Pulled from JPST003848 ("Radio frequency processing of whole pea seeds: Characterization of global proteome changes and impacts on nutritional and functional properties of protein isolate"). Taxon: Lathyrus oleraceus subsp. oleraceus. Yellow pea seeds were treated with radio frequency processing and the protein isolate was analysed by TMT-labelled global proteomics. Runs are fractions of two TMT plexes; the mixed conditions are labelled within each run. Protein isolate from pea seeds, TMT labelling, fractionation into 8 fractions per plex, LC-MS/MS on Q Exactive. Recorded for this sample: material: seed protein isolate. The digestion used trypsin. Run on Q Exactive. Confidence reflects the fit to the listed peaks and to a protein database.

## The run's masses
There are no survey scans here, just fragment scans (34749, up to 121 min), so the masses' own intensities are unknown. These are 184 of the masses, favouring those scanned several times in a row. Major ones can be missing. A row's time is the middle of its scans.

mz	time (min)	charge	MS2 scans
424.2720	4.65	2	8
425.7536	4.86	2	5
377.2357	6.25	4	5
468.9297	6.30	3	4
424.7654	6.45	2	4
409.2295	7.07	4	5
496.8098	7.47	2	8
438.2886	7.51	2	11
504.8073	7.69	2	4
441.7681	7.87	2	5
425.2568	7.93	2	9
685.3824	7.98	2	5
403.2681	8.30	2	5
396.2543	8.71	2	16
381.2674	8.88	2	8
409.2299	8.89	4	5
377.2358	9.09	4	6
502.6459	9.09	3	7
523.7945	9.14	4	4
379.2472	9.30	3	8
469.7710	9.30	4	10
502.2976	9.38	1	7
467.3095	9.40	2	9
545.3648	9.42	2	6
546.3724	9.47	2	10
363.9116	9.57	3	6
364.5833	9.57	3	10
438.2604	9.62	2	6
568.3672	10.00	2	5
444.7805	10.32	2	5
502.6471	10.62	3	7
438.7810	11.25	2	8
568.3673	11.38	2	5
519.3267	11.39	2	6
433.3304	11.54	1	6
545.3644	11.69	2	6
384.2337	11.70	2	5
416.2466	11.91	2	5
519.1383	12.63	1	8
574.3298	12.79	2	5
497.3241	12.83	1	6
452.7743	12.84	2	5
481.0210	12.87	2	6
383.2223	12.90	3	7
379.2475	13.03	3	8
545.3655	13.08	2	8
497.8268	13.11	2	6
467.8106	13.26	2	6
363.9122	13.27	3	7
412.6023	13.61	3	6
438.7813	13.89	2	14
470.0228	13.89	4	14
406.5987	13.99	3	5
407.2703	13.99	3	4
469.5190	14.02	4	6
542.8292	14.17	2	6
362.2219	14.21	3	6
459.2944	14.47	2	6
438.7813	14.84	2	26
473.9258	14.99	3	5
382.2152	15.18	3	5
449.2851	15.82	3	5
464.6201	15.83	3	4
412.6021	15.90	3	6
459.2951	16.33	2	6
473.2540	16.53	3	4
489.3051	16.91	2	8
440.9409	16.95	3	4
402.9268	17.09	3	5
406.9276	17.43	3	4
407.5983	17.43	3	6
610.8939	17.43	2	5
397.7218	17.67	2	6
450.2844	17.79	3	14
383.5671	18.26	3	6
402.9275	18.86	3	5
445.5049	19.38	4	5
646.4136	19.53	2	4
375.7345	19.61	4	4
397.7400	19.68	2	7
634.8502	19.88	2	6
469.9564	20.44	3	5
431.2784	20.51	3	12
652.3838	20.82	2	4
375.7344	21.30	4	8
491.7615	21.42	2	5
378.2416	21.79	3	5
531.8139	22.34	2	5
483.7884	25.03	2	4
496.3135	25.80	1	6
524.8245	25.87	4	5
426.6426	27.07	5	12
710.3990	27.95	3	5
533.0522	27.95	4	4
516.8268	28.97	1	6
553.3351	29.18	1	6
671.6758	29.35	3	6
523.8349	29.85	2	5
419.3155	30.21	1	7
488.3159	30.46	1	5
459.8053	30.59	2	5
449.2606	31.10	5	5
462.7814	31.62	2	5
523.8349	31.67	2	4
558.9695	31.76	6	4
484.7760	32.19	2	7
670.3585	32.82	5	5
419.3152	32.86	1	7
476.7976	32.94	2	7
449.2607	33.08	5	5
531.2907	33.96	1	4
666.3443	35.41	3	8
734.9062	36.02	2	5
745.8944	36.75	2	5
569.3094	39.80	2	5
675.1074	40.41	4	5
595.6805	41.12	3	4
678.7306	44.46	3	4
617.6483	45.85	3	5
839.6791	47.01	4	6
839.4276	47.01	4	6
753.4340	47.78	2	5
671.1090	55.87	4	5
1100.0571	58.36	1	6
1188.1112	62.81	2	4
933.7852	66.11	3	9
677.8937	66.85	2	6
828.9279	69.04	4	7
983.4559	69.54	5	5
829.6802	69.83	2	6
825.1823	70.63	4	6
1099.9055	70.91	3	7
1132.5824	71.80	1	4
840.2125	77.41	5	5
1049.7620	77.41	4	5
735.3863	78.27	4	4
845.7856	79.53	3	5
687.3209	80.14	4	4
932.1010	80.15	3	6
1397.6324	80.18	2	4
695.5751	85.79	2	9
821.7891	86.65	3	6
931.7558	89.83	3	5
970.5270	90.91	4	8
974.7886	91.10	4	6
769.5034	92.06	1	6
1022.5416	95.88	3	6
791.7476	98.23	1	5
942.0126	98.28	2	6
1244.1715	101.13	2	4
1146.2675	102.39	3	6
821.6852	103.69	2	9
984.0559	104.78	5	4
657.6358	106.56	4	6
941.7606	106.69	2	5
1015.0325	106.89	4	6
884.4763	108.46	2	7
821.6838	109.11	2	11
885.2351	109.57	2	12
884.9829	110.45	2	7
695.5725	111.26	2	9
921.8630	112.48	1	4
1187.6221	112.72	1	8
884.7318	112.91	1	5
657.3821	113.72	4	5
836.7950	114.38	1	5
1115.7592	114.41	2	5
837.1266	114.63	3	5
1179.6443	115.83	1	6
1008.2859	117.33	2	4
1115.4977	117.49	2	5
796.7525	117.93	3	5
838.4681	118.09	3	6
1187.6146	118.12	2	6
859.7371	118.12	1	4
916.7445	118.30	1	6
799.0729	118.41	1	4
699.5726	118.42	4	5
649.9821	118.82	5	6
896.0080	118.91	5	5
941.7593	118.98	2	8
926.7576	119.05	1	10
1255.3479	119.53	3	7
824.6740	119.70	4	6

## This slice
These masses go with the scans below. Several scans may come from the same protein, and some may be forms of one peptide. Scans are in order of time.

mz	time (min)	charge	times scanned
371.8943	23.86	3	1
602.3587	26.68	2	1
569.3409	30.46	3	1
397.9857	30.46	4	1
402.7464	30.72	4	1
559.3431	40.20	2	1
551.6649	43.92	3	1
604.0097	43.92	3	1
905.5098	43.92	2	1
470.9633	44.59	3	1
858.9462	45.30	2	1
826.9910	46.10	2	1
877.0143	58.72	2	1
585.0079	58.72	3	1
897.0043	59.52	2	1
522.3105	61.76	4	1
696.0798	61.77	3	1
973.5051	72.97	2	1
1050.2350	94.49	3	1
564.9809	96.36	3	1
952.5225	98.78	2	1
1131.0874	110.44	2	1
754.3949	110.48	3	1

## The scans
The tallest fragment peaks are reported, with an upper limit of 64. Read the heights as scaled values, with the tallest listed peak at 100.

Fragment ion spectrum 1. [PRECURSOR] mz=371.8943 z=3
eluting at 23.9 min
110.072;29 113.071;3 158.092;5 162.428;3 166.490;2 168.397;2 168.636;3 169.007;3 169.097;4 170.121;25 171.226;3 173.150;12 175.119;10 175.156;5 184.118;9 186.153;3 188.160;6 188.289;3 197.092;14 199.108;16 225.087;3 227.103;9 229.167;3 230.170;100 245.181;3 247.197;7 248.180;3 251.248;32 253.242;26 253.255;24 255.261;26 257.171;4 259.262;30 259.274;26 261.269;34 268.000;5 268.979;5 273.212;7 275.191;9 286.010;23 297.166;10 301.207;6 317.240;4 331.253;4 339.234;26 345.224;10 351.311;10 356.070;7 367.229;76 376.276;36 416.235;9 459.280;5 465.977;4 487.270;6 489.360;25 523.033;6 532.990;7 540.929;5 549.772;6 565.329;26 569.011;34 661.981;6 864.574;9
Peak assignments: no ion series assigned
Match: not identified

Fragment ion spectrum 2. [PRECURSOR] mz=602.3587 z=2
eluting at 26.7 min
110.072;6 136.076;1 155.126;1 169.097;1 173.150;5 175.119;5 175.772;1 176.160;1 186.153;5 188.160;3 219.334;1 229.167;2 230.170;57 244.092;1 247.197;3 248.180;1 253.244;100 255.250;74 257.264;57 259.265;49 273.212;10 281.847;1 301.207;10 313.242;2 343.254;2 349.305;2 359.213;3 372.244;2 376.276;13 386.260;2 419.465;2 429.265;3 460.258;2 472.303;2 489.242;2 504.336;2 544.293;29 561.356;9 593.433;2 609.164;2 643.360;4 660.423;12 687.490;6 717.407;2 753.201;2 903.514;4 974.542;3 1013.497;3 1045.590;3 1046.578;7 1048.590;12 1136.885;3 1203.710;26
Peak assignments:
| m/z | ion |
|---|---|
| 230.170 | tag ion |
| 273.212 | a1+ |
| 301.207 | b1+ |
| 372.244 | b2+ |
| 376.276 | y1+ |
| 429.265 | b3+ |
| 504.336 | y2+ |
| 544.293 | b4+ |
| 561.356 | y3+ |
| 643.360 | b5+ |
| 660.423 | y4+ |
| 903.514 | y7+ |
| 1203.710 | precursor+ |
Match: (+229.16)-AAGDVGQK(+229.16)
Est. probability: 99%
Also possible: none close
Source protein: RRM domain-containing protein (KIW84_043583, A0A9D4XFN8)

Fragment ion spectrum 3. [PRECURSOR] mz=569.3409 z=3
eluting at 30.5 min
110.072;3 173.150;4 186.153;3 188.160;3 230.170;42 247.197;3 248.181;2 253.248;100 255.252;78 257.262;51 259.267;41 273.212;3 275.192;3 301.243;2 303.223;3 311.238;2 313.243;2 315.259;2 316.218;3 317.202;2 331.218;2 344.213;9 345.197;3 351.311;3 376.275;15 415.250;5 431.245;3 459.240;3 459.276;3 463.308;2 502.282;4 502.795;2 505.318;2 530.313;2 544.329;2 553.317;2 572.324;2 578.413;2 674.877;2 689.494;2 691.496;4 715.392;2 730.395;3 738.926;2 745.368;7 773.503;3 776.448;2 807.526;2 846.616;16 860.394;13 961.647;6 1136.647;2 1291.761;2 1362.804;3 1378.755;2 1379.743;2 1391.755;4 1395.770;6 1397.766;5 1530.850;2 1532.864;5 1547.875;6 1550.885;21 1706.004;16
Peak assignments:
| m/z | ion |
|---|---|
| 230.170 | tag ion |
| 316.218 | a1+ |
| 344.213 | b1+ |
| 376.275 | y1+ |
| 415.250 | b2+ |
| 502.282 | b3+ |
| 745.368 | b5+ |
| 846.616 | y3+ |
| 860.394 | b6+ |
| 961.647 | y4+ |
| 1291.761 | y7+ |
| 1362.804 | y8+ |
| 1706.004 | precursor+ |
Match: (+229.16)-NASQDDLK(+229.16)K(+229.16)
Est. probability: 90%
Also possible: none close
Source protein: Uncharacterized protein (KIW84_075518, A0A9D4VVK0)

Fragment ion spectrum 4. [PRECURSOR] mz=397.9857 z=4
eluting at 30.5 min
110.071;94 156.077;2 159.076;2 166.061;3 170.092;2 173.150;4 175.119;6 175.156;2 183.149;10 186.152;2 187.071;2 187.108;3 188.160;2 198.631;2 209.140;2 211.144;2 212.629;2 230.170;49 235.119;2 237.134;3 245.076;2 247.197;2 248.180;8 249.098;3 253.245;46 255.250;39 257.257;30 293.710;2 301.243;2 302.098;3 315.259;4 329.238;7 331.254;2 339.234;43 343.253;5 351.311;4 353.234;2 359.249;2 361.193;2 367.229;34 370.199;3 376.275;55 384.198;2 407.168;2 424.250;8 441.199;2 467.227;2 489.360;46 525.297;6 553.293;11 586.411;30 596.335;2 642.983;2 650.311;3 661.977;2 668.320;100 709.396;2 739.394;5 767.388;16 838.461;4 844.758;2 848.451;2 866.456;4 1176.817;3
Peak assignments:
| m/z | ion |
|---|---|
| 110.071 | imm H |
| 159.076 | GE-CO internal |
| 183.149 | PL-CO internal |
| 187.071 | GE internal |
| 209.140 | VH-CO internal |
| 211.144 | PL internal |
| 212.629 | b2++ |
| 230.170 | tag ion |
| 235.119 | HP internal |
| 237.134 | VH internal |
| 245.076 | ED internal |
| 293.710 | y3++ |
| 302.098 | GED internal |
| 339.234 | a1+ |
| 359.249 | y1-NH3+ |
| 367.229 | b1+ |
| 376.275 | y1+ |
| 384.198 | b5++ |
| 424.250 | b2+ |
| 489.360 | y2+ |
| 525.297 | a3+ |
| 553.293 | b3+ |
| 586.411 | y3+ |
| 650.311 | b4-H2O+ |
| 668.320 | b4+ |
| 739.394 | a5+ |
| 767.388 | b5+ |
| 838.461 | a6+ |
| 848.451 | b6-H2O+ |
| 866.456 | b6+ |
Match: (+229.16)-HGEDVVHPLK(+229.16)
Est. probability: 99%
Also possible: none close
Source protein: a variant or close relative of Uncharacterized protein (KIW84_075518, A0A9D4VVK0)

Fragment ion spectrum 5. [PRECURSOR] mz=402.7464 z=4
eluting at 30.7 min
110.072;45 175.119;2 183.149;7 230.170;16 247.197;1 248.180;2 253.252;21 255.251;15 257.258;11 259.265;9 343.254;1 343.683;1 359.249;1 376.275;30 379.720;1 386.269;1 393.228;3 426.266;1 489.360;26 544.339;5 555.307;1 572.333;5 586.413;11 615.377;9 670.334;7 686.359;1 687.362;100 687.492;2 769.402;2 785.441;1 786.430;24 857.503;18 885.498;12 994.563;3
Peak assignments:
| m/z | ion |
|---|---|
| 110.072 | imm H |
| 230.170 | tag ion |
| 359.249 | y1-NH3+ |
| 376.275 | y1+ |
| 386.269 | b1+ |
| 426.266 | b2-NH3+ |
| 489.360 | y2+ |
| 544.339 | a3+ |
| 555.307 | b3-NH3+ |
| 572.333 | b3+ |
| 586.413 | y3+ |
| 670.334 | b4-NH3+ |
| 687.362 | b4+ |
| 769.402 | b5-NH3+ |
| 786.430 | b5+ |
| 857.503 | a6+ |
| 885.498 | b6+ |
Match: (+229.16)-RGEDVVHPLK(+229.16)
Est. probability: 99%
Also possible: none close
Source protein: Uncharacterized protein (KIW84_075518, A0A9D4VVK0)

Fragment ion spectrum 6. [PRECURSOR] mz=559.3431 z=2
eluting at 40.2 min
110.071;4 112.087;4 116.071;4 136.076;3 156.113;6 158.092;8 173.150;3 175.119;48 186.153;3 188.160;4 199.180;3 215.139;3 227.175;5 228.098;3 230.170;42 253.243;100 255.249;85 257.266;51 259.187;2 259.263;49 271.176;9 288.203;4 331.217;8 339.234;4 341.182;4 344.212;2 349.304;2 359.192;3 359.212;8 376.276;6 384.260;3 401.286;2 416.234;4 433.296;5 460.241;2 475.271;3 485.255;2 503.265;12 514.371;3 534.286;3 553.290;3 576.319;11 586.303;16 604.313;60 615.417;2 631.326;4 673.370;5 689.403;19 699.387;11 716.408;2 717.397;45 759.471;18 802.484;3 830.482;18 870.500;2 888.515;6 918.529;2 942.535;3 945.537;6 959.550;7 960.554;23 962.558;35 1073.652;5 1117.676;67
Peak assignments:
| m/z | ion |
|---|---|
| 112.087 | imm R-NH3 |
| 158.092 | y1-NH3+ |
| 175.119 | y1+ |
| 230.170 | tag ion |
| 271.176 | y2-NH3+ |
| 288.203 | y2+ |
| 331.217 | a1+ |
| 359.192 | GSTI internal |
| 359.212 | b1+ |
| 384.260 | y3-NH3+ |
| 401.286 | y3+ |
| 416.234 | b2+ |
| 475.271 | a3+ |
| 485.255 | b3-H2O+ |
| 503.265 | b3+ |
| 514.371 | y4+ |
| 576.319 | a4+ |
| 586.303 | b4-H2O+ |
| 604.313 | b4+ |
| 615.417 | y5+ |
| 689.403 | a5+ |
| 699.387 | b5-H2O+ |
| 717.397 | b5+ |
| 759.471 | y7+ |
| 802.484 | a6+ |
| 830.482 | b6+ |
| 1117.676 | precursor+ |
Match: (+229.16)-EGSTIILR
Est. probability: 99%
Also possible: none close
Source protein: Single-stranded DNA binding protein Ssb-like OB fold domain-containing protein (KIW84_043703, A0A9D4XED1)

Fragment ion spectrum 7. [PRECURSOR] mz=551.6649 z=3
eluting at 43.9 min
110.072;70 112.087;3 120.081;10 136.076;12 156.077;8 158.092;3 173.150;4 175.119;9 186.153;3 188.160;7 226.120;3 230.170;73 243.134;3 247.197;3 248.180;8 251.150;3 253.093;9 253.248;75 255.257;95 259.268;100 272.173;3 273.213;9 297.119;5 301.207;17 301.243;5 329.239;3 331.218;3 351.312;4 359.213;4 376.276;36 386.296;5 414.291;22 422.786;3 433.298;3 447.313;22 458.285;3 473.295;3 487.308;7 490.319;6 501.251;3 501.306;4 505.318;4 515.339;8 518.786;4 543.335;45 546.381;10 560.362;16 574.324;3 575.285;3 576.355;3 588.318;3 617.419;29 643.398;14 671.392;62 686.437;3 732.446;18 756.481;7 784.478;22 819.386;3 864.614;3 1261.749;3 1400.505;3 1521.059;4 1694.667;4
Peak assignments:
| m/z | ion |
|---|---|
| 110.072 | imm H |
| 230.170 | tag ion |
| 243.134 | LE internal |
| 251.150 | LH internal |
| 253.093 | HD internal |
| 273.213 | a1+ |
| 301.207 | b1+ |
| 376.276 | y1+ |
| 386.296 | a2+ |
| 414.291 | b2+ |
| 447.313 | y2+ |
| 515.339 | a3+ |
| 518.786 | b7++ |
| 543.335 | b3+ |
| 546.381 | y3+ |
| 617.419 | y4+ |
| 643.398 | a4+ |
| 671.392 | b4+ |
| 732.446 | y5+ |
| 756.481 | a5+ |
| 784.478 | b5+ |
Match: (+229.16)-ALEQLHDAVAK(+229.16)
Est. probability: 99%
Also possible: none close
Source protein: Superoxide dismutase (KIW84_052142, A0A9D5AH16)

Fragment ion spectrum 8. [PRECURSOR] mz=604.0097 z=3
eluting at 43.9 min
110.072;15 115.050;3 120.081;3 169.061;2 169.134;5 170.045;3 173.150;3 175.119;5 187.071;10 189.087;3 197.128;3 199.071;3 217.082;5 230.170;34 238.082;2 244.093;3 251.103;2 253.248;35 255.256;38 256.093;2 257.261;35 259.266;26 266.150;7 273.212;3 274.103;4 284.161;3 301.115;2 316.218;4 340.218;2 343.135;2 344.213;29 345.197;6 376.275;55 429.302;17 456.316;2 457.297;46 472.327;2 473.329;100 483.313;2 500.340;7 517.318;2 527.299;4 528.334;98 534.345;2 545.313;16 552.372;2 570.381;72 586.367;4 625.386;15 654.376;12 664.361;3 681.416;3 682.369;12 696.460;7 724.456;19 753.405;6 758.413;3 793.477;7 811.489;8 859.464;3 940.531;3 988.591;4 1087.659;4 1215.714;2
Peak assignments:
| m/z | ion |
|---|---|
| 115.050 | GG internal |
| 169.061 | EG-H2O internal |
| 169.134 | PV-CO internal |
| 187.071 | EG internal |
| 189.087 | SE-CO internal |
| 197.128 | PV internal |
| 199.071 | SE-H2O internal |
| 217.082 | SE internal |
| 230.170 | tag ion |
| 244.093 | EGG internal |
| 256.093 | SEG-H2O internal |
| 266.150 | PVS-H2O internal |
| 274.103 | SEG internal |
| 284.161 | PVS internal |
| 301.115 | EGGG internal |
| 316.218 | a1+ |
| 344.213 | b1+ |
| 376.275 | y1+ |
| 429.302 | a2+ |
| 457.297 | b2+ |
| 473.329 | y2+ |
| 500.340 | a3+ |
| 528.334 | b3+ |
| 552.372 | y3-H2O+ |
| 570.381 | y3+ |
| 625.386 | b4+ |
| 681.416 | y4-H2O+ |
| 696.460 | a5+ |
| 724.456 | b5+ |
| 793.477 | b6-H2O+ |
| 811.489 | b6+ |
| 940.531 | b7+ |
Match: (+229.16)-NLAPVSEGGGEPPK(+229.16)
Est. probability: 99%
Also possible: none close
Source protein: Superoxide dismutase (KIW84_052142, A0A9D5AH16)

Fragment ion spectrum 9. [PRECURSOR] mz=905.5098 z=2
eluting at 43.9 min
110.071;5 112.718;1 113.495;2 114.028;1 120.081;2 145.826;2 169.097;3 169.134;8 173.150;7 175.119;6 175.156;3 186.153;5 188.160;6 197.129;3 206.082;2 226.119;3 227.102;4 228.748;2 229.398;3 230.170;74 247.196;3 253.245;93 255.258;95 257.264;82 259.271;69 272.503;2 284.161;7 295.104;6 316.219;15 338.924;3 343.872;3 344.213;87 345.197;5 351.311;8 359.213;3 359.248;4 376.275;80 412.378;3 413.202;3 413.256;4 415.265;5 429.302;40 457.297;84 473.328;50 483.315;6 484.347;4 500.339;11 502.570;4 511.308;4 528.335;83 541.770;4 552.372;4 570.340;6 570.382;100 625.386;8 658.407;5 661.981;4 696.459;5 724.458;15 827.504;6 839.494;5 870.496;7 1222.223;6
Same neutral mass as scan 8, at another charge and at about the same time. Recurring here: that scan's b1+, b2+, b3+, b4+, b5+, y1+, y2+ and y3+.
Peak assignments:
| m/z | ion |
|---|---|
| 169.097 | AP internal |
| 169.134 | PV-CO internal |
| 197.129 | PV internal |
| 227.102 | EP internal |
| 230.170 | tag ion |
| 284.161 | PVS internal |
| 316.219 | a1+ |
| 344.213 | b1+ |
| 359.248 | y1-NH3+ |
| 376.275 | y1+ |
| 413.202 | PVSE internal |
| 429.302 | a2+ |
| 457.297 | b2+ |
| 473.328 | y2+ |
| 500.339 | a3+ |
| 511.308 | b3-NH3+ |
| 528.335 | b3+ |
| 552.372 | y3-H2O+ |
| 570.382 | y3+ |
| 625.386 | b4+ |
| 696.459 | a5+ |
| 724.458 | b5+ |
| 870.496 | y7+ |
Match: (+229.16)-NLAPVSEGGGEPPK(+229.16)
Est. probability: 99%
Also possible: none close
Source protein: Superoxide dismutase (KIW84_052142, A0A9D5AH16)

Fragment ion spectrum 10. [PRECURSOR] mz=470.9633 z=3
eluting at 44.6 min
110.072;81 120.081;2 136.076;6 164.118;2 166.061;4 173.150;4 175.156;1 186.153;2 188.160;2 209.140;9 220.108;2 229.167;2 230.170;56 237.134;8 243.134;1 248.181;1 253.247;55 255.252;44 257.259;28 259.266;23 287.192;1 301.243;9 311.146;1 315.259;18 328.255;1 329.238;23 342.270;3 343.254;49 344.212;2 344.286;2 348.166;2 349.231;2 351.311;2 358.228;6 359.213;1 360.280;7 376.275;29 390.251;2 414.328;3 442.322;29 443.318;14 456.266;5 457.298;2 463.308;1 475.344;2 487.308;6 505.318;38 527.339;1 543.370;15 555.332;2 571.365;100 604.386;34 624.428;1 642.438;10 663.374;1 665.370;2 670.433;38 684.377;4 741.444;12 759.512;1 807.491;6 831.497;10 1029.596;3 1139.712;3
Peak assignments:
| m/z | ion |
|---|---|
| 110.072 | imm H |
| 209.140 | VH-CO internal |
| 230.170 | tag ion |
| 237.134 | VH internal |
| 243.134 | LE internal |
| 301.243 | a1+ |
| 329.238 | b1+ |
| 376.275 | y1+ |
| 414.328 | a2+ |
| 442.322 | b2+ |
| 487.308 | y2-H2O+ |
| 505.318 | y2+ |
| 543.370 | a3+ |
| 571.365 | b3+ |
| 604.386 | y3+ |
| 642.438 | a4+ |
| 670.433 | b4+ |
| 741.444 | y4+ |
| 807.491 | b5+ |
Match: (+229.16)-VLEVHVEK(+229.16)
Est. probability: 99%
Also possible: none close
Source protein: Uncharacterized protein (KIW84_075518, A0A9D4VVK0)

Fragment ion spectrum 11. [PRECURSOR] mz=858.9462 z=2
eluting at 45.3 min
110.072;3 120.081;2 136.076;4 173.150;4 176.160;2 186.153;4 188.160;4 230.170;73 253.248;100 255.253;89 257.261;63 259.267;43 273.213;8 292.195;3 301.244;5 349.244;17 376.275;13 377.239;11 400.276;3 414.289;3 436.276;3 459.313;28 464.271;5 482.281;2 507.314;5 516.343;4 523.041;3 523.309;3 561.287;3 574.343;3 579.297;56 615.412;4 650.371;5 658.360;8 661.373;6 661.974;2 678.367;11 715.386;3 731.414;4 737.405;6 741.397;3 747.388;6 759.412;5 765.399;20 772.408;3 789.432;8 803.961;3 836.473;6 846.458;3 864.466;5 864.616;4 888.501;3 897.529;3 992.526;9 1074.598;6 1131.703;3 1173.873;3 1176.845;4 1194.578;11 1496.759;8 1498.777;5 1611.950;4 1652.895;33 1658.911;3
Peak assignments:
| m/z | ion |
|---|---|
| 120.081 | imm F |
| 230.170 | tag ion |
| 349.244 | a1+ |
| 376.275 | y1+ |
| 377.239 | b1+ |
| 436.276 | a2+ |
| 459.313 | y2-CH4SO+ |
| 464.271 | b2+ |
| 523.309 | y2+ |
| 561.287 | b3-H2O+ |
| 574.343 | y3-CH4SO+ |
| 579.297 | b3+ |
| 650.371 | a4+ |
| 661.373 | y4-CH4SO+ |
| 678.367 | b4+ |
| 737.405 | a5+ |
| 747.388 | b5-H2O+ |
| 765.399 | b5+ |
| 789.432 | y5-CH4SO+ |
| 836.473 | a6+ |
| 846.458 | b6-H2O+ |
| 864.466 | b6+ |
| 888.501 | y6-CH4SO+ |
| 992.526 | b7+ |
| 1074.598 | y8-CH4SO+ |
| 1194.578 | b9+ |
Match: (+229.16)-FSDVSVQSDM(+15.99)K(+229.16)
Est. probability: 99%
Also possible: none close
Source protein: Heat shock cognate 70 kDa protein 2 (KIW84_075943, A0A9D4VXS2)

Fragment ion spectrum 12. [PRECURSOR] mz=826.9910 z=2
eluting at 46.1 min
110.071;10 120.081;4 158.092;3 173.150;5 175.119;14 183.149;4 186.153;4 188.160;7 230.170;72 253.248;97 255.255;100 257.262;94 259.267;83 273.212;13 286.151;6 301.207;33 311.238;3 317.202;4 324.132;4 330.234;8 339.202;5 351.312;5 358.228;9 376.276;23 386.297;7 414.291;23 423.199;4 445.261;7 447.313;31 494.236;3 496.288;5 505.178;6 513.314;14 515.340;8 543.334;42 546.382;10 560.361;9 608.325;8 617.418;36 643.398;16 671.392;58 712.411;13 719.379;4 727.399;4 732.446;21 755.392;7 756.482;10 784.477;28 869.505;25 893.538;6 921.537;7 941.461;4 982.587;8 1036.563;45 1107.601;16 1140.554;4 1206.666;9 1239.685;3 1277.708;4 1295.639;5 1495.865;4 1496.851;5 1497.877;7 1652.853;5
Same neutral mass as scan 7, in a different charge state, but 2 min later. The peaks in common include that scan's b3+, b4+, b5+, y1+, y2+, y3+, y4+ and y5+.
Peak assignments:
| m/z | ion |
|---|---|
| 110.071 | imm H |
| 230.170 | tag ion |
| 273.212 | a1+ |
| 301.207 | b1+ |
| 324.132 | HDA internal |
| 376.276 | y1+ |
| 386.297 | a2+ |
| 414.291 | b2+ |
| 423.199 | HDAV internal |
| 447.313 | y2+ |
| 494.236 | QLHD internal |
| 515.340 | a3+ |
| 543.334 | b3+ |
| 546.382 | y3+ |
| 617.418 | y4+ |
| 643.398 | a4+ |
| 671.392 | b4+ |
| 732.446 | y5+ |
| 756.482 | a5+ |
| 784.477 | b5+ |
| 869.505 | y6+ |
| 893.538 | a6+ |
| 921.537 | b6+ |
| 982.587 | y7+ |
| 1036.563 | b7+ |
| 1107.601 | b8+ |
| 1206.666 | b9+ |
| 1239.685 | y9+ |
| 1277.708 | b10+ |
Match: (+229.16)-ALEQLHDAVAK(+229.16)
Est. probability: 99%
Also possible: none close
Source protein: Superoxide dismutase (KIW84_052142, A0A9D5AH16)

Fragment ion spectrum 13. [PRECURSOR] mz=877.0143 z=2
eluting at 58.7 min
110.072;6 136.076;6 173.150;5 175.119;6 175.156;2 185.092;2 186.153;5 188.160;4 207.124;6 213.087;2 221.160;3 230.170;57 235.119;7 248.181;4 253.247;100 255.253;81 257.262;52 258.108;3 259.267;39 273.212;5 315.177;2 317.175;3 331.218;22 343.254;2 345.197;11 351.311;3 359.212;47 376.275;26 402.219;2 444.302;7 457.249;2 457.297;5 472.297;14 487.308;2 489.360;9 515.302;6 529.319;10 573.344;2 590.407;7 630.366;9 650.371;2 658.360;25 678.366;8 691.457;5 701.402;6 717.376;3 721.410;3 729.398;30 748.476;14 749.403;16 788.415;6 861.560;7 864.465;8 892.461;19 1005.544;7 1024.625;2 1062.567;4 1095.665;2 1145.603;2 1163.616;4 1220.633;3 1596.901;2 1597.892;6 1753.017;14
Peak assignments:
| m/z | ion |
|---|---|
| 136.076 | imm Y |
| 230.170 | tag ion |
| 258.108 | GEA internal |
| 331.218 | a1+ |
| 359.212 | b1+ |
| 376.275 | y1+ |
| 444.302 | a2+ |
| 472.297 | b2+ |
| 489.360 | y2+ |
| 529.319 | b3+ |
| 590.407 | y3+ |
| 630.366 | a4+ |
| 658.360 | b4+ |
| 691.457 | y4+ |
| 701.402 | a5+ |
| 729.398 | b5+ |
| 748.476 | y5+ |
| 861.560 | y6+ |
| 864.465 | a6+ |
| 892.461 | b6+ |
| 1005.544 | b7+ |
| 1024.625 | y7+ |
| 1062.567 | b8+ |
| 1095.665 | y8+ |
| 1145.603 | b9-H2O+ |
| 1163.616 | b9+ |
| 1753.017 | precursor+ |
Match: (+229.16)-EIGEAYLGTTIK(+229.16)
Est. probability: 99%
Also possible: none close
Source protein: Heat shock cognate 70 kDa protein 2 (KIW84_075943, A0A9D4VXS2)

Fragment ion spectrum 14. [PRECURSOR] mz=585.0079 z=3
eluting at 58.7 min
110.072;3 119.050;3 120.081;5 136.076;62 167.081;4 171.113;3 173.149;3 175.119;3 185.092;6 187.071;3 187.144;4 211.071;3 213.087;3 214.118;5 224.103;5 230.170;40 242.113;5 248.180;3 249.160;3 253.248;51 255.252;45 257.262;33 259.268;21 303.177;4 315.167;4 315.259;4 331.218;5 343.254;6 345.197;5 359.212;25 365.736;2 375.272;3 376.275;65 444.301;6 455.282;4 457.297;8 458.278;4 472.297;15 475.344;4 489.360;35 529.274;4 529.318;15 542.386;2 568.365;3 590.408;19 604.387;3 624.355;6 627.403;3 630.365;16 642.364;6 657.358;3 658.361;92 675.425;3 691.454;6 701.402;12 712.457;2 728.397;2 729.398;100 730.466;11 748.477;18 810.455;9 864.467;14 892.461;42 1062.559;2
Same neutral mass as scan 13, in a different charge state and at about the same time. Recurring here: scan 13's b5+, b6+, b8+, y1+, y2+, y3+, y4+ and y5+.
Peak assignments:
| m/z | ion |
|---|---|
| 136.076 | imm Y |
| 171.113 | IG internal |
| 187.071 | GE internal |
| 230.170 | tag ion |
| 331.218 | a1+ |
| 359.212 | b1+ |
| 365.736 | y5-H2O++ |
| 376.275 | y1+ |
| 444.301 | a2+ |
| 472.297 | b2+ |
| 489.360 | y2+ |
| 529.318 | b3+ |
| 590.408 | y3+ |
| 630.365 | a4+ |
| 658.361 | b4+ |
| 691.454 | y4+ |
| 701.402 | a5+ |
| 729.398 | b5+ |
| 730.466 | y5-H2O+ |
| 748.477 | y5+ |
| 864.467 | a6+ |
| 892.461 | b6+ |
| 1062.559 | b8+ |
Match: (+229.16)-EIGEAYLGTTIK(+229.16)
Est. probability: 99%
Also possible: none close
Source protein: Heat shock cognate 70 kDa protein 2 (KIW84_075943, A0A9D4VXS2)

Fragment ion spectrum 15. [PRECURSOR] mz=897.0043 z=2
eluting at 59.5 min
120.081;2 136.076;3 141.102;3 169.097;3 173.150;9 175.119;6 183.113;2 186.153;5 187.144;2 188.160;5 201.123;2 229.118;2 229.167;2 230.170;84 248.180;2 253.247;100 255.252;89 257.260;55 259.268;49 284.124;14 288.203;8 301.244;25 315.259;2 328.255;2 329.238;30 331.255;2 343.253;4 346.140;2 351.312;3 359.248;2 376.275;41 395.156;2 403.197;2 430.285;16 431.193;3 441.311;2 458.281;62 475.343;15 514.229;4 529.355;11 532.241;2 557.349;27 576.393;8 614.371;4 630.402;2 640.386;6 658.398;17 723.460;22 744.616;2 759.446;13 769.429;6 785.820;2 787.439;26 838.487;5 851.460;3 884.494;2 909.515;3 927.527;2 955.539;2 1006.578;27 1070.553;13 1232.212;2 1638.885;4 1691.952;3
Peak assignments:
| m/z | ion |
|---|---|
| 120.081 | imm F |
| 141.102 | PA-CO internal |
| 169.097 | PA internal |
| 183.113 | VT-H2O internal |
| 201.123 | VT internal |
| 229.118 | EV internal |
| 230.170 | tag ion |
| 284.124 | PAD internal |
| 301.244 | a1+ |
| 329.238 | b1+ |
| 359.248 | y1-NH3+ |
| 376.275 | y1+ |
| 430.285 | a2+ |
| 431.193 | PADF internal |
| 458.281 | b2+ |
| 475.343 | y2+ |
| 529.355 | a3+ |
| 532.241 | PADFT internal |
| 557.349 | b3+ |
| 576.393 | y3+ |
| 630.402 | a4+ |
| 640.386 | b4-H2O+ |
| 658.398 | b4+ |
| 723.460 | y4+ |
| 759.446 | a5+ |
| 769.429 | b5-H2O+ |
| 787.439 | b5+ |
| 838.487 | y5+ |
| 884.494 | b6+ |
| 1006.578 | y7+ |
| 1070.553 | b8+ |
Match: (+229.16)-VEVTEPADFTVK(+229.16)
Est. probability: 90%
Also possible: none close
Source protein: Single-stranded DNA binding protein Ssb-like OB fold domain-containing protein (KIW84_043703, A0A9D4XED1)

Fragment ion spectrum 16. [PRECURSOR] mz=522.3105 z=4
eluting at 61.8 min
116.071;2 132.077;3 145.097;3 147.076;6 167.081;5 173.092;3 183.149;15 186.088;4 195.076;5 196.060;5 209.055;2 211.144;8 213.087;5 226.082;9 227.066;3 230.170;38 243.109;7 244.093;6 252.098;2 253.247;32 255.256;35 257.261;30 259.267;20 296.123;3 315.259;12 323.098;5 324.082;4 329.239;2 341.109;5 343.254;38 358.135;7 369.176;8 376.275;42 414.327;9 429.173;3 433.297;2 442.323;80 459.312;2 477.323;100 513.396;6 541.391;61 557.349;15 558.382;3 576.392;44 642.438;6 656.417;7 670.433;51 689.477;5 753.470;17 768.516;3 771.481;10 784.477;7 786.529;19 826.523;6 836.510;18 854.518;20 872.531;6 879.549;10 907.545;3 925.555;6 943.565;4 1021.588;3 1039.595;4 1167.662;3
Peak assignments:
| m/z | ion |
|---|---|
| 145.097 | TA-CO internal |
| 173.092 | TA internal |
| 183.149 | PL-CO internal |
| 186.088 | AN internal |
| 211.144 | PL internal |
| 213.087 | DP internal |
| 230.170 | tag ion |
| 243.109 | NQ internal |
| 244.093 | QD internal |
| 315.259 | a1+ |
| 343.254 | b1+ |
| 358.135 | NQD internal |
| 376.275 | y1+ |
| 414.327 | a2+ |
| 429.173 | ANQD internal |
| 442.323 | b2+ |
| 459.312 | y2-H2O+ |
| 477.323 | y2+ |
| 513.396 | a3+ |
| 541.391 | b3+ |
| 558.382 | y3-H2O+ |
| 576.392 | y3+ |
| 642.438 | a4+ |
| 670.433 | b4+ |
| 689.477 | y4+ |
| 753.470 | b5-H2O+ |
| 768.516 | y5-H2O+ |
| 771.481 | b5+ |
| 786.529 | y5+ |
| 854.518 | b6-H2O+ |
| 872.531 | b6+ |
| 925.555 | b7-H2O+ |
| 943.565 | b7+ |
| 1039.595 | b8-H2O+ |
| 1167.662 | b9-H2O+ |
Match: (+229.16)-LVVETTANQDPLVTK(+229.16)
Est. probability: 99%
Also possible: none close
Source protein: Superoxide dismutase (KIW84_052142, A0A9D5AH16)

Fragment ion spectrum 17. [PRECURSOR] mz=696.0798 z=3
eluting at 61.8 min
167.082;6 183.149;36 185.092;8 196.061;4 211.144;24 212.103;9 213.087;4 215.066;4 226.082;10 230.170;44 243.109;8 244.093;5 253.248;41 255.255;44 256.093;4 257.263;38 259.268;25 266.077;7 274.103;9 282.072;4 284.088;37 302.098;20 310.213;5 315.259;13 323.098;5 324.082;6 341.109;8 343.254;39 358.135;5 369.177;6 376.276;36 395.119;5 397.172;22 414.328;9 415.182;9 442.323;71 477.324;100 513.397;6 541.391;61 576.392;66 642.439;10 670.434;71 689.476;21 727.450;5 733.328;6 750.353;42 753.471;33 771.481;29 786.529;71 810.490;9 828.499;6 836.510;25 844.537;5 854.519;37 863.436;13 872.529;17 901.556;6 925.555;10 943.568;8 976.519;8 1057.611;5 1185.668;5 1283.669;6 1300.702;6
The same neutral mass as scan 16, at another charge and at about the same time. The peaks in common include scan 16's b5+, b6+, b7+, y1+, y2+, y3+, y4+ and y5+.
Peak assignments:
| m/z | ion |
|---|---|
| 183.149 | PL-CO internal |
| 185.092 | DP-CO internal |
| 211.144 | PL internal |
| 213.087 | DP internal |
| 230.170 | tag ion |
| 243.109 | NQ internal |
| 244.093 | QD internal |
| 310.213 | PLV internal |
| 315.259 | a1+ |
| 343.254 | b1+ |
| 358.135 | NQD internal |
| 376.276 | y1+ |
| 414.328 | a2+ |
| 442.323 | b2+ |
| 477.324 | y2+ |
| 513.397 | a3+ |
| 541.391 | b3+ |
| 576.392 | y3+ |
| 642.439 | a4+ |
| 670.434 | b4+ |
| 689.476 | y4+ |
| 753.471 | b5-H2O+ |
| 771.481 | b5+ |
| 786.529 | y5+ |
| 844.537 | a6+ |
| 854.519 | b6-H2O+ |
| 872.529 | b6+ |
| 901.556 | y6+ |
| 925.555 | b7-H2O+ |
| 943.568 | b7+ |
| 1057.611 | b8+ |
| 1185.668 | b9+ |
| 1283.669 | b10-NH3+ |
| 1300.702 | b10+ |
Match: (+229.16)-LVVETTANQDPLVTK(+229.16)
Est. probability: 99%
Also possible: none close
Source protein: Superoxide dismutase (KIW84_052142, A0A9D5AH16)

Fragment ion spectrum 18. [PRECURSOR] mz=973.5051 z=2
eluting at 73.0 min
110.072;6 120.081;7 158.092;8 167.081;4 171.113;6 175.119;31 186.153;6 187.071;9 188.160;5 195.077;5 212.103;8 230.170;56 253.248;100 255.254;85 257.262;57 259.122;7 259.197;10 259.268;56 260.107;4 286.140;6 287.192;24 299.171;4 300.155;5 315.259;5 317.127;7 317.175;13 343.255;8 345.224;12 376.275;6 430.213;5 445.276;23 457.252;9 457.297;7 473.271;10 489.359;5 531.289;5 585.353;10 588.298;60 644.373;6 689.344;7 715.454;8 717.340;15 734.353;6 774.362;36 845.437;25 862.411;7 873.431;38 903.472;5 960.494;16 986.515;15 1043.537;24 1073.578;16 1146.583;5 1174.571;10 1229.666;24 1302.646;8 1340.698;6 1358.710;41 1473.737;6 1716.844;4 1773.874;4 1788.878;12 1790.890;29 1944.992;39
Peak assignments:
| m/z | ion |
|---|---|
| 158.092 | y1-NH3+ |
| 171.113 | LG internal |
| 175.119 | y1+ |
| 187.071 | EG internal |
| 230.170 | tag ion |
| 259.197 | a1+ |
| 260.107 | MQ internal |
| 286.140 | EGV internal |
| 287.192 | b1+ |
| 299.171 | QLG internal |
| 300.155 | LGE internal |
| 317.127 | GMQ internal |
| 345.224 | y3+ |
| 430.213 | LGMQ internal |
| 445.276 | a2+ |
| 473.271 | b2+ |
| 531.289 | y5+ |
| 588.298 | b3+ |
| 644.373 | y6+ |
| 689.344 | a4+ |
| 717.340 | b4+ |
| 774.362 | b5+ |
| 845.437 | a6+ |
| 873.431 | b6+ |
| 903.472 | y8+ |
| 960.494 | y9+ |
| 986.515 | b7+ |
| 1043.537 | b8+ |
| 1073.578 | y10+ |
| 1146.583 | a9+ |
| 1174.571 | b9+ |
| 1229.666 | y12+ |
| 1302.646 | b10+ |
| 1340.698 | y13-H2O+ |
| 1358.710 | y13+ |
| 1473.737 | y14+ |
Match: (+229.16)-GWDEGVLGMQLGEVAR
Est. probability: 99%
Also possible: none close
Source protein: peptidylprolyl isomerase (KIW84_015691, A0A9D5BRB5)

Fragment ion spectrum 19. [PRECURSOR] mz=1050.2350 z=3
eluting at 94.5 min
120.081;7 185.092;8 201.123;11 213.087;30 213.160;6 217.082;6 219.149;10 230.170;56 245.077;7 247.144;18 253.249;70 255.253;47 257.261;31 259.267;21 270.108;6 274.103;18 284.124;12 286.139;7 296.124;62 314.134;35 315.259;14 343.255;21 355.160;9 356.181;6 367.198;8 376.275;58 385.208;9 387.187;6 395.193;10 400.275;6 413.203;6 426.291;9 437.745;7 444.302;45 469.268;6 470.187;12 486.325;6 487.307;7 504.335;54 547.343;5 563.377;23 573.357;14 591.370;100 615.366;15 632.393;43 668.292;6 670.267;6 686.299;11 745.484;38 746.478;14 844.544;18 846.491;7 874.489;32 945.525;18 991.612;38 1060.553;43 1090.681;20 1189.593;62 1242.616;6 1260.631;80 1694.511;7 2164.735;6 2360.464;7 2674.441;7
Peak assignments:
| m/z | ion |
|---|---|
| 120.081 | imm F |
| 185.092 | PD-CO internal |
| 201.123 | TV internal |
| 213.087 | PD internal |
| 213.160 | IV internal |
| 217.082 | DT internal |
| 219.149 | VF-CO internal |
| 230.170 | tag ion |
| 245.077 | DE internal |
| 247.144 | VF internal |
| 274.103 | TGD internal |
| 284.124 | PGE internal |
| 286.139 | GDI internal |
| 296.124 | PDT-H2O internal |
| 314.134 | PDT internal |
| 315.259 | a1+ |
| 343.255 | b1+ |
| 355.160 | PGEA internal |
| 376.275 | y1+ |
| 385.208 | GDIV internal |
| 387.187 | TGDI internal |
| 413.203 | PDTV internal |
| 426.291 | b2-H2O+ |
| 444.302 | b2+ |
| 470.187 | PGEAD internal |
| 486.325 | y2-H2O+ |
| 487.307 | y2-NH3+ |
| 504.335 | y2+ |
| 563.377 | a3+ |
| 573.357 | b3-H2O+ |
| 591.370 | b3+ |
| 615.366 | y3-NH3+ |
| 632.393 | y3+ |
| 745.484 | y4+ |
| 844.544 | y5+ |
| 846.491 | a6+ |
| 874.489 | b6+ |
| 945.525 | b7+ |
| 991.612 | y6+ |
| 1060.553 | b8+ |
| 1090.681 | y7+ |
| 1189.593 | b9+ |
| 1242.616 | b10-H2O+ |
| 1260.631 | b10+ |
Match: (+229.16)-ITFPGEADEAPDTVTGDIVFVLQQK(+229.16)
Est. probability: 99%
Also possible: none close
Source protein: Uncharacterized protein (KIW84_075518, A0A9D4VVK0)

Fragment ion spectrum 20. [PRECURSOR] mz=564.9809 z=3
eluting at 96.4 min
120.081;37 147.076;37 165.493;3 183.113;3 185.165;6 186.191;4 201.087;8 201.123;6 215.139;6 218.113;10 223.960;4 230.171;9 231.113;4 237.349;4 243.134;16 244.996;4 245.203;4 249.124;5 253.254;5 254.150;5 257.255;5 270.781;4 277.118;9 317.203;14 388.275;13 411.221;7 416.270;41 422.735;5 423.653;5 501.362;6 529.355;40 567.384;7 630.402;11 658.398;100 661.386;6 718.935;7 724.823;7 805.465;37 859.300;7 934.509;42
Peak assignments:
| m/z | ion |
|---|---|
| 120.081 | imm F |
| 147.076 | y1+ |
| 183.113 | LS-H2O internal |
| 201.087 | y2-NH3+ |
| 201.123 | LS internal |
| 215.139 | LE-CO internal |
| 218.113 | y2+ |
| 230.171 | tag ion |
| 243.134 | LE internal |
| 249.124 | EF-CO internal |
| 277.118 | EF internal |
| 317.203 | b1+ |
| 388.275 | a2+ |
| 416.270 | b2+ |
| 501.362 | a3+ |
| 529.355 | b3+ |
| 630.402 | a4+ |
| 658.398 | b4+ |
| 805.465 | b5+ |
| 934.509 | b6+ |
Match: (+229.16)-SVLEFEIEVLSAQ
Est. probability: 99%
Also possible: none close
Source protein: peptidylprolyl isomerase (KIW84_015691, A0A9D5BRB5)

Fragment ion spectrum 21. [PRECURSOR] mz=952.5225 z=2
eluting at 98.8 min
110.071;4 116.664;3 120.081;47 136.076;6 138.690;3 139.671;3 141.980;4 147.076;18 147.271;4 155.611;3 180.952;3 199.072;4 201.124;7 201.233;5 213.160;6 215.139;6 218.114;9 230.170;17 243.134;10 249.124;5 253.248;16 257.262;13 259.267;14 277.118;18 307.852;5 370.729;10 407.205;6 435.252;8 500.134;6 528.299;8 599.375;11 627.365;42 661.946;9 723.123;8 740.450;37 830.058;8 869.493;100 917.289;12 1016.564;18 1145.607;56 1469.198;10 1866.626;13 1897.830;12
Compared with scan 20, the neutral mass is about 211.11 Da heavier. Shared peaks include that scan's y1+ and y2+. Moved by the same mass: that scan's b1+ to 528.299 (b3+ here), b2+ to 627.365 (b4+ here), b3+ to 740.450 (b5+ here), b4+ to 869.493 (b6+ here), b5+ to 1016.564 (b7+ here).
Peak assignments:
| m/z | ion |
|---|---|
| 120.081 | imm F |
| 147.076 | y1+ |
| 201.124 | LS internal |
| 213.160 | VL internal |
| 215.139 | LE-CO internal |
| 218.114 | y2+ |
| 230.170 | tag ion |
| 243.134 | LE internal |
| 249.124 | EF-CO internal |
| 277.118 | EF internal |
| 528.299 | b3+ |
| 599.375 | a4+ |
| 627.365 | b4+ |
| 740.450 | b5+ |
| 869.493 | b6+ |
| 1016.564 | b7+ |
| 1145.607 | b8+ |
Match: (+229.16)-PNSVLEFEIEVLSAQ
Est. probability: 90%
Also possible: none close
Source protein: peptidylprolyl isomerase (KIW84_015691, A0A9D5BRB5)

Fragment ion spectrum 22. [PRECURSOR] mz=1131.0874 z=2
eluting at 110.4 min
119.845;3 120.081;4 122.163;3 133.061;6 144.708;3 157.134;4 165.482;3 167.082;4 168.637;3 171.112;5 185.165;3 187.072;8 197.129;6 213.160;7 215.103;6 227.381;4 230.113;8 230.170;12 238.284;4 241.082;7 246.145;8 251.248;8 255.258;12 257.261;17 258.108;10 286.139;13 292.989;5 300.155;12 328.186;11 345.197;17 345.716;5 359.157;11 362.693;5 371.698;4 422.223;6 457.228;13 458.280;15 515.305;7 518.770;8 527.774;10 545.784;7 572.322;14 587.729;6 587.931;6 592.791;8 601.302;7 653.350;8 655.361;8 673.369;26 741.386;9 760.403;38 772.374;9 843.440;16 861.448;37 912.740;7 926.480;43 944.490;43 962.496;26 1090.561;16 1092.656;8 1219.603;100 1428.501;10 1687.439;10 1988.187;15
Peak assignments:
| m/z | ion |
|---|---|
| 133.061 | y1+ |
| 171.112 | LG internal |
| 185.165 | IV-CO internal |
| 187.072 | DA internal |
| 213.160 | IV internal |
| 215.103 | VD internal |
| 230.113 | TQ internal |
| 230.170 | tag ion |
| 246.145 | y2+ |
| 258.108 | QE internal |
| 286.139 | VDA internal |
| 300.155 | y3-NH3+ |
| 328.186 | IVD internal |
| 345.197 | b1+ |
| 359.157 | TQE internal |
| 457.228 | EIVD internal |
| 458.280 | b2+ |
| 515.305 | b3+ |
| 572.322 | b4+ |
| 655.361 | b5-H2O+ |
| 673.369 | b5+ |
| 760.403 | b6+ |
| 843.440 | b7-H2O+ |
| 861.448 | b7+ |
| 944.490 | b8-H2O+ |
| 962.496 | b8+ |
| 1090.561 | b9+ |
| 1219.603 | b10+ |
Match: (+229.16)-DLGGTSTTQEIVDAVIDALN
Est. probability: 99%
Also possible: none close
Source protein: Isocitrate dehydrogenase (NAD(+)) idh1 (KIW84_024384, A0A9D4YFG6)

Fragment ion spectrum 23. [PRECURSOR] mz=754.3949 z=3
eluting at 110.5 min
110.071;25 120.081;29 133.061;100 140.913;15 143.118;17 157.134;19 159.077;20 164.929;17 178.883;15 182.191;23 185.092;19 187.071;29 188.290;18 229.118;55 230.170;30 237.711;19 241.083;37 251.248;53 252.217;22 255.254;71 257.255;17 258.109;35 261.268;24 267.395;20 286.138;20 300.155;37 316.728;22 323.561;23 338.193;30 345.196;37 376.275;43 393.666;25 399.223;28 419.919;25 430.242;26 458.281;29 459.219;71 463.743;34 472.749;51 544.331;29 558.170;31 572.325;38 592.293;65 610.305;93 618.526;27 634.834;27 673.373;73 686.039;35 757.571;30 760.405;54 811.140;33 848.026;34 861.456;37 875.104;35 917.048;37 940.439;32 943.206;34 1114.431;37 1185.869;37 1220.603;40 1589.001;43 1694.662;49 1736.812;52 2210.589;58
The same neutral mass as scan 22, in a different charge state and at about the same time. Recurring here: that scan's b1+, b2+, b4+, b5+, b6+, b7+ and y1+.
Peak assignments:
| m/z | ion |
|---|---|
| 133.061 | y1+ |
| 229.118 | y2-NH3+ |
| 230.170 | tag ion |
| 286.138 | VDA internal |
| 300.155 | y3-NH3+ |
| 345.196 | b1+ |
| 399.223 | IVDA internal |
| 458.281 | b2+ |
| 544.331 | a4+ |
| 572.325 | b4+ |
| 673.373 | b5+ |
| 760.405 | b6+ |
| 861.456 | b7+ |
Match: (+229.16)-DLGGTSTTQEIVDAVIDALN
Est. probability: 90%
Also possible: none close
Source protein: Isocitrate dehydrogenase (NAD(+)) idh1 (KIW84_024384, A0A9D4YFG6)

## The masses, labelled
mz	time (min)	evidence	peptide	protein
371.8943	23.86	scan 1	not assigned	-
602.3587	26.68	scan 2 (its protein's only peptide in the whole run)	(+229.16)-AAGDVGQK(+229.16)	RRM domain-containing protein (A0A9D4XFN8) (rests on one peptide)
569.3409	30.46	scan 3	(+229.16)-NASQDDLK(+229.16)K(+229.16)	Uncharacterized protein (A0A9D4VVK0)
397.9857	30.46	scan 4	(+229.16)-HGEDVVHPLK(+229.16)	a variant or close relative of Uncharacterized protein (A0A9D4VVK0)
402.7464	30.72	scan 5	(+229.16)-RGEDVVHPLK(+229.16)	Uncharacterized protein (A0A9D4VVK0)
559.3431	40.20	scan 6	(+229.16)-EGSTIILR	Single-stranded DNA binding protein Ssb-like OB fold domain-containing protein (A0A9D4XED1)
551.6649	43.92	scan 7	(+229.16)-ALEQLHDAVAK(+229.16)	Superoxide dismutase (A0A9D5AH16)
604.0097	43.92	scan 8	(+229.16)-NLAPVSEGGGEPPK(+229.16)	Superoxide dismutase (A0A9D5AH16)
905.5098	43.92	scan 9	(+229.16)-NLAPVSEGGGEPPK(+229.16)	Superoxide dismutase (A0A9D5AH16)
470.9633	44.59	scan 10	(+229.16)-VLEVHVEK(+229.16)	Uncharacterized protein (A0A9D4VVK0)
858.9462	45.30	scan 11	(+229.16)-FSDVSVQSDM(+15.99)K(+229.16)	Heat shock cognate 70 kDa protein 2 (A0A9D4VXS2)
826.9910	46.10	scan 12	(+229.16)-ALEQLHDAVAK(+229.16)	Superoxide dismutase (A0A9D5AH16)
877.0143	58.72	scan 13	(+229.16)-EIGEAYLGTTIK(+229.16)	Heat shock cognate 70 kDa protein 2 (A0A9D4VXS2)
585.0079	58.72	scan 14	(+229.16)-EIGEAYLGTTIK(+229.16)	Heat shock cognate 70 kDa protein 2 (A0A9D4VXS2)
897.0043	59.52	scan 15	(+229.16)-VEVTEPADFTVK(+229.16)	Single-stranded DNA binding protein Ssb-like OB fold domain-containing protein (A0A9D4XED1)
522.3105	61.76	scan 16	(+229.16)-LVVETTANQDPLVTK(+229.16)	Superoxide dismutase (A0A9D5AH16)
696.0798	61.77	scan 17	(+229.16)-LVVETTANQDPLVTK(+229.16)	Superoxide dismutase (A0A9D5AH16)
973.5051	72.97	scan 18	(+229.16)-GWDEGVLGMQLGEVAR	peptidylprolyl isomerase (A0A9D5BRB5)
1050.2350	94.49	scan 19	(+229.16)-ITFPGEADEAPDTVTGDIVFVLQQK(+229.16)	Uncharacterized protein (A0A9D4VVK0)
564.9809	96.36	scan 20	(+229.16)-SVLEFEIEVLSAQ	peptidylprolyl isomerase (A0A9D5BRB5)
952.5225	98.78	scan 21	(+229.16)-PNSVLEFEIEVLSAQ	peptidylprolyl isomerase (A0A9D5BRB5)
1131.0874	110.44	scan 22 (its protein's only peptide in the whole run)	(+229.16)-DLGGTSTTQEIVDAVIDALN	Isocitrate dehydrogenase (NAD(+)) idh1 (A0A9D4YFG6) (rests on one peptide)
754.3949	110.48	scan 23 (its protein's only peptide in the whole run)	(+229.16)-DLGGTSTTQEIVDAVIDALN	Isocitrate dehydrogenase (NAD(+)) idh1 (A0A9D4YFG6) (rests on one peptide)

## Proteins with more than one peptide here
- Scans 3, 4, 5, 10 and 19: 5 peptides of Uncharacterized protein (KIW84_075518, A0A9D4VVK0) or of its close relatives.
- Scans 6 and 15: 2 peptides of Single-stranded DNA binding protein Ssb-like OB fold domain-containing protein (KIW84_043703, A0A9D4XED1). These scans cover residues 80-87 and 108-119 of its 136 residues.
- Scans 7, 8, 9, 12, 16 and 17: 3 peptides of Superoxide dismutase (KIW84_052142, A0A9D5AH16). These scans cover residues 82-92, 121-134 and 179-193 of its 243 residues.
- Scans 11, 13 and 14: 2 peptides of Heat shock cognate 70 kDa protein 2 (KIW84_075943, A0A9D4VXS2). These scans cover residues 81-91 and 133-144 of its 649 residues.
- Scans 18, 20 and 21: 3 peptides of peptidylprolyl isomerase (KIW84_015691, A0A9D5BRB5). These scans cover residues 62-77 and 98-112 of its 112 residues.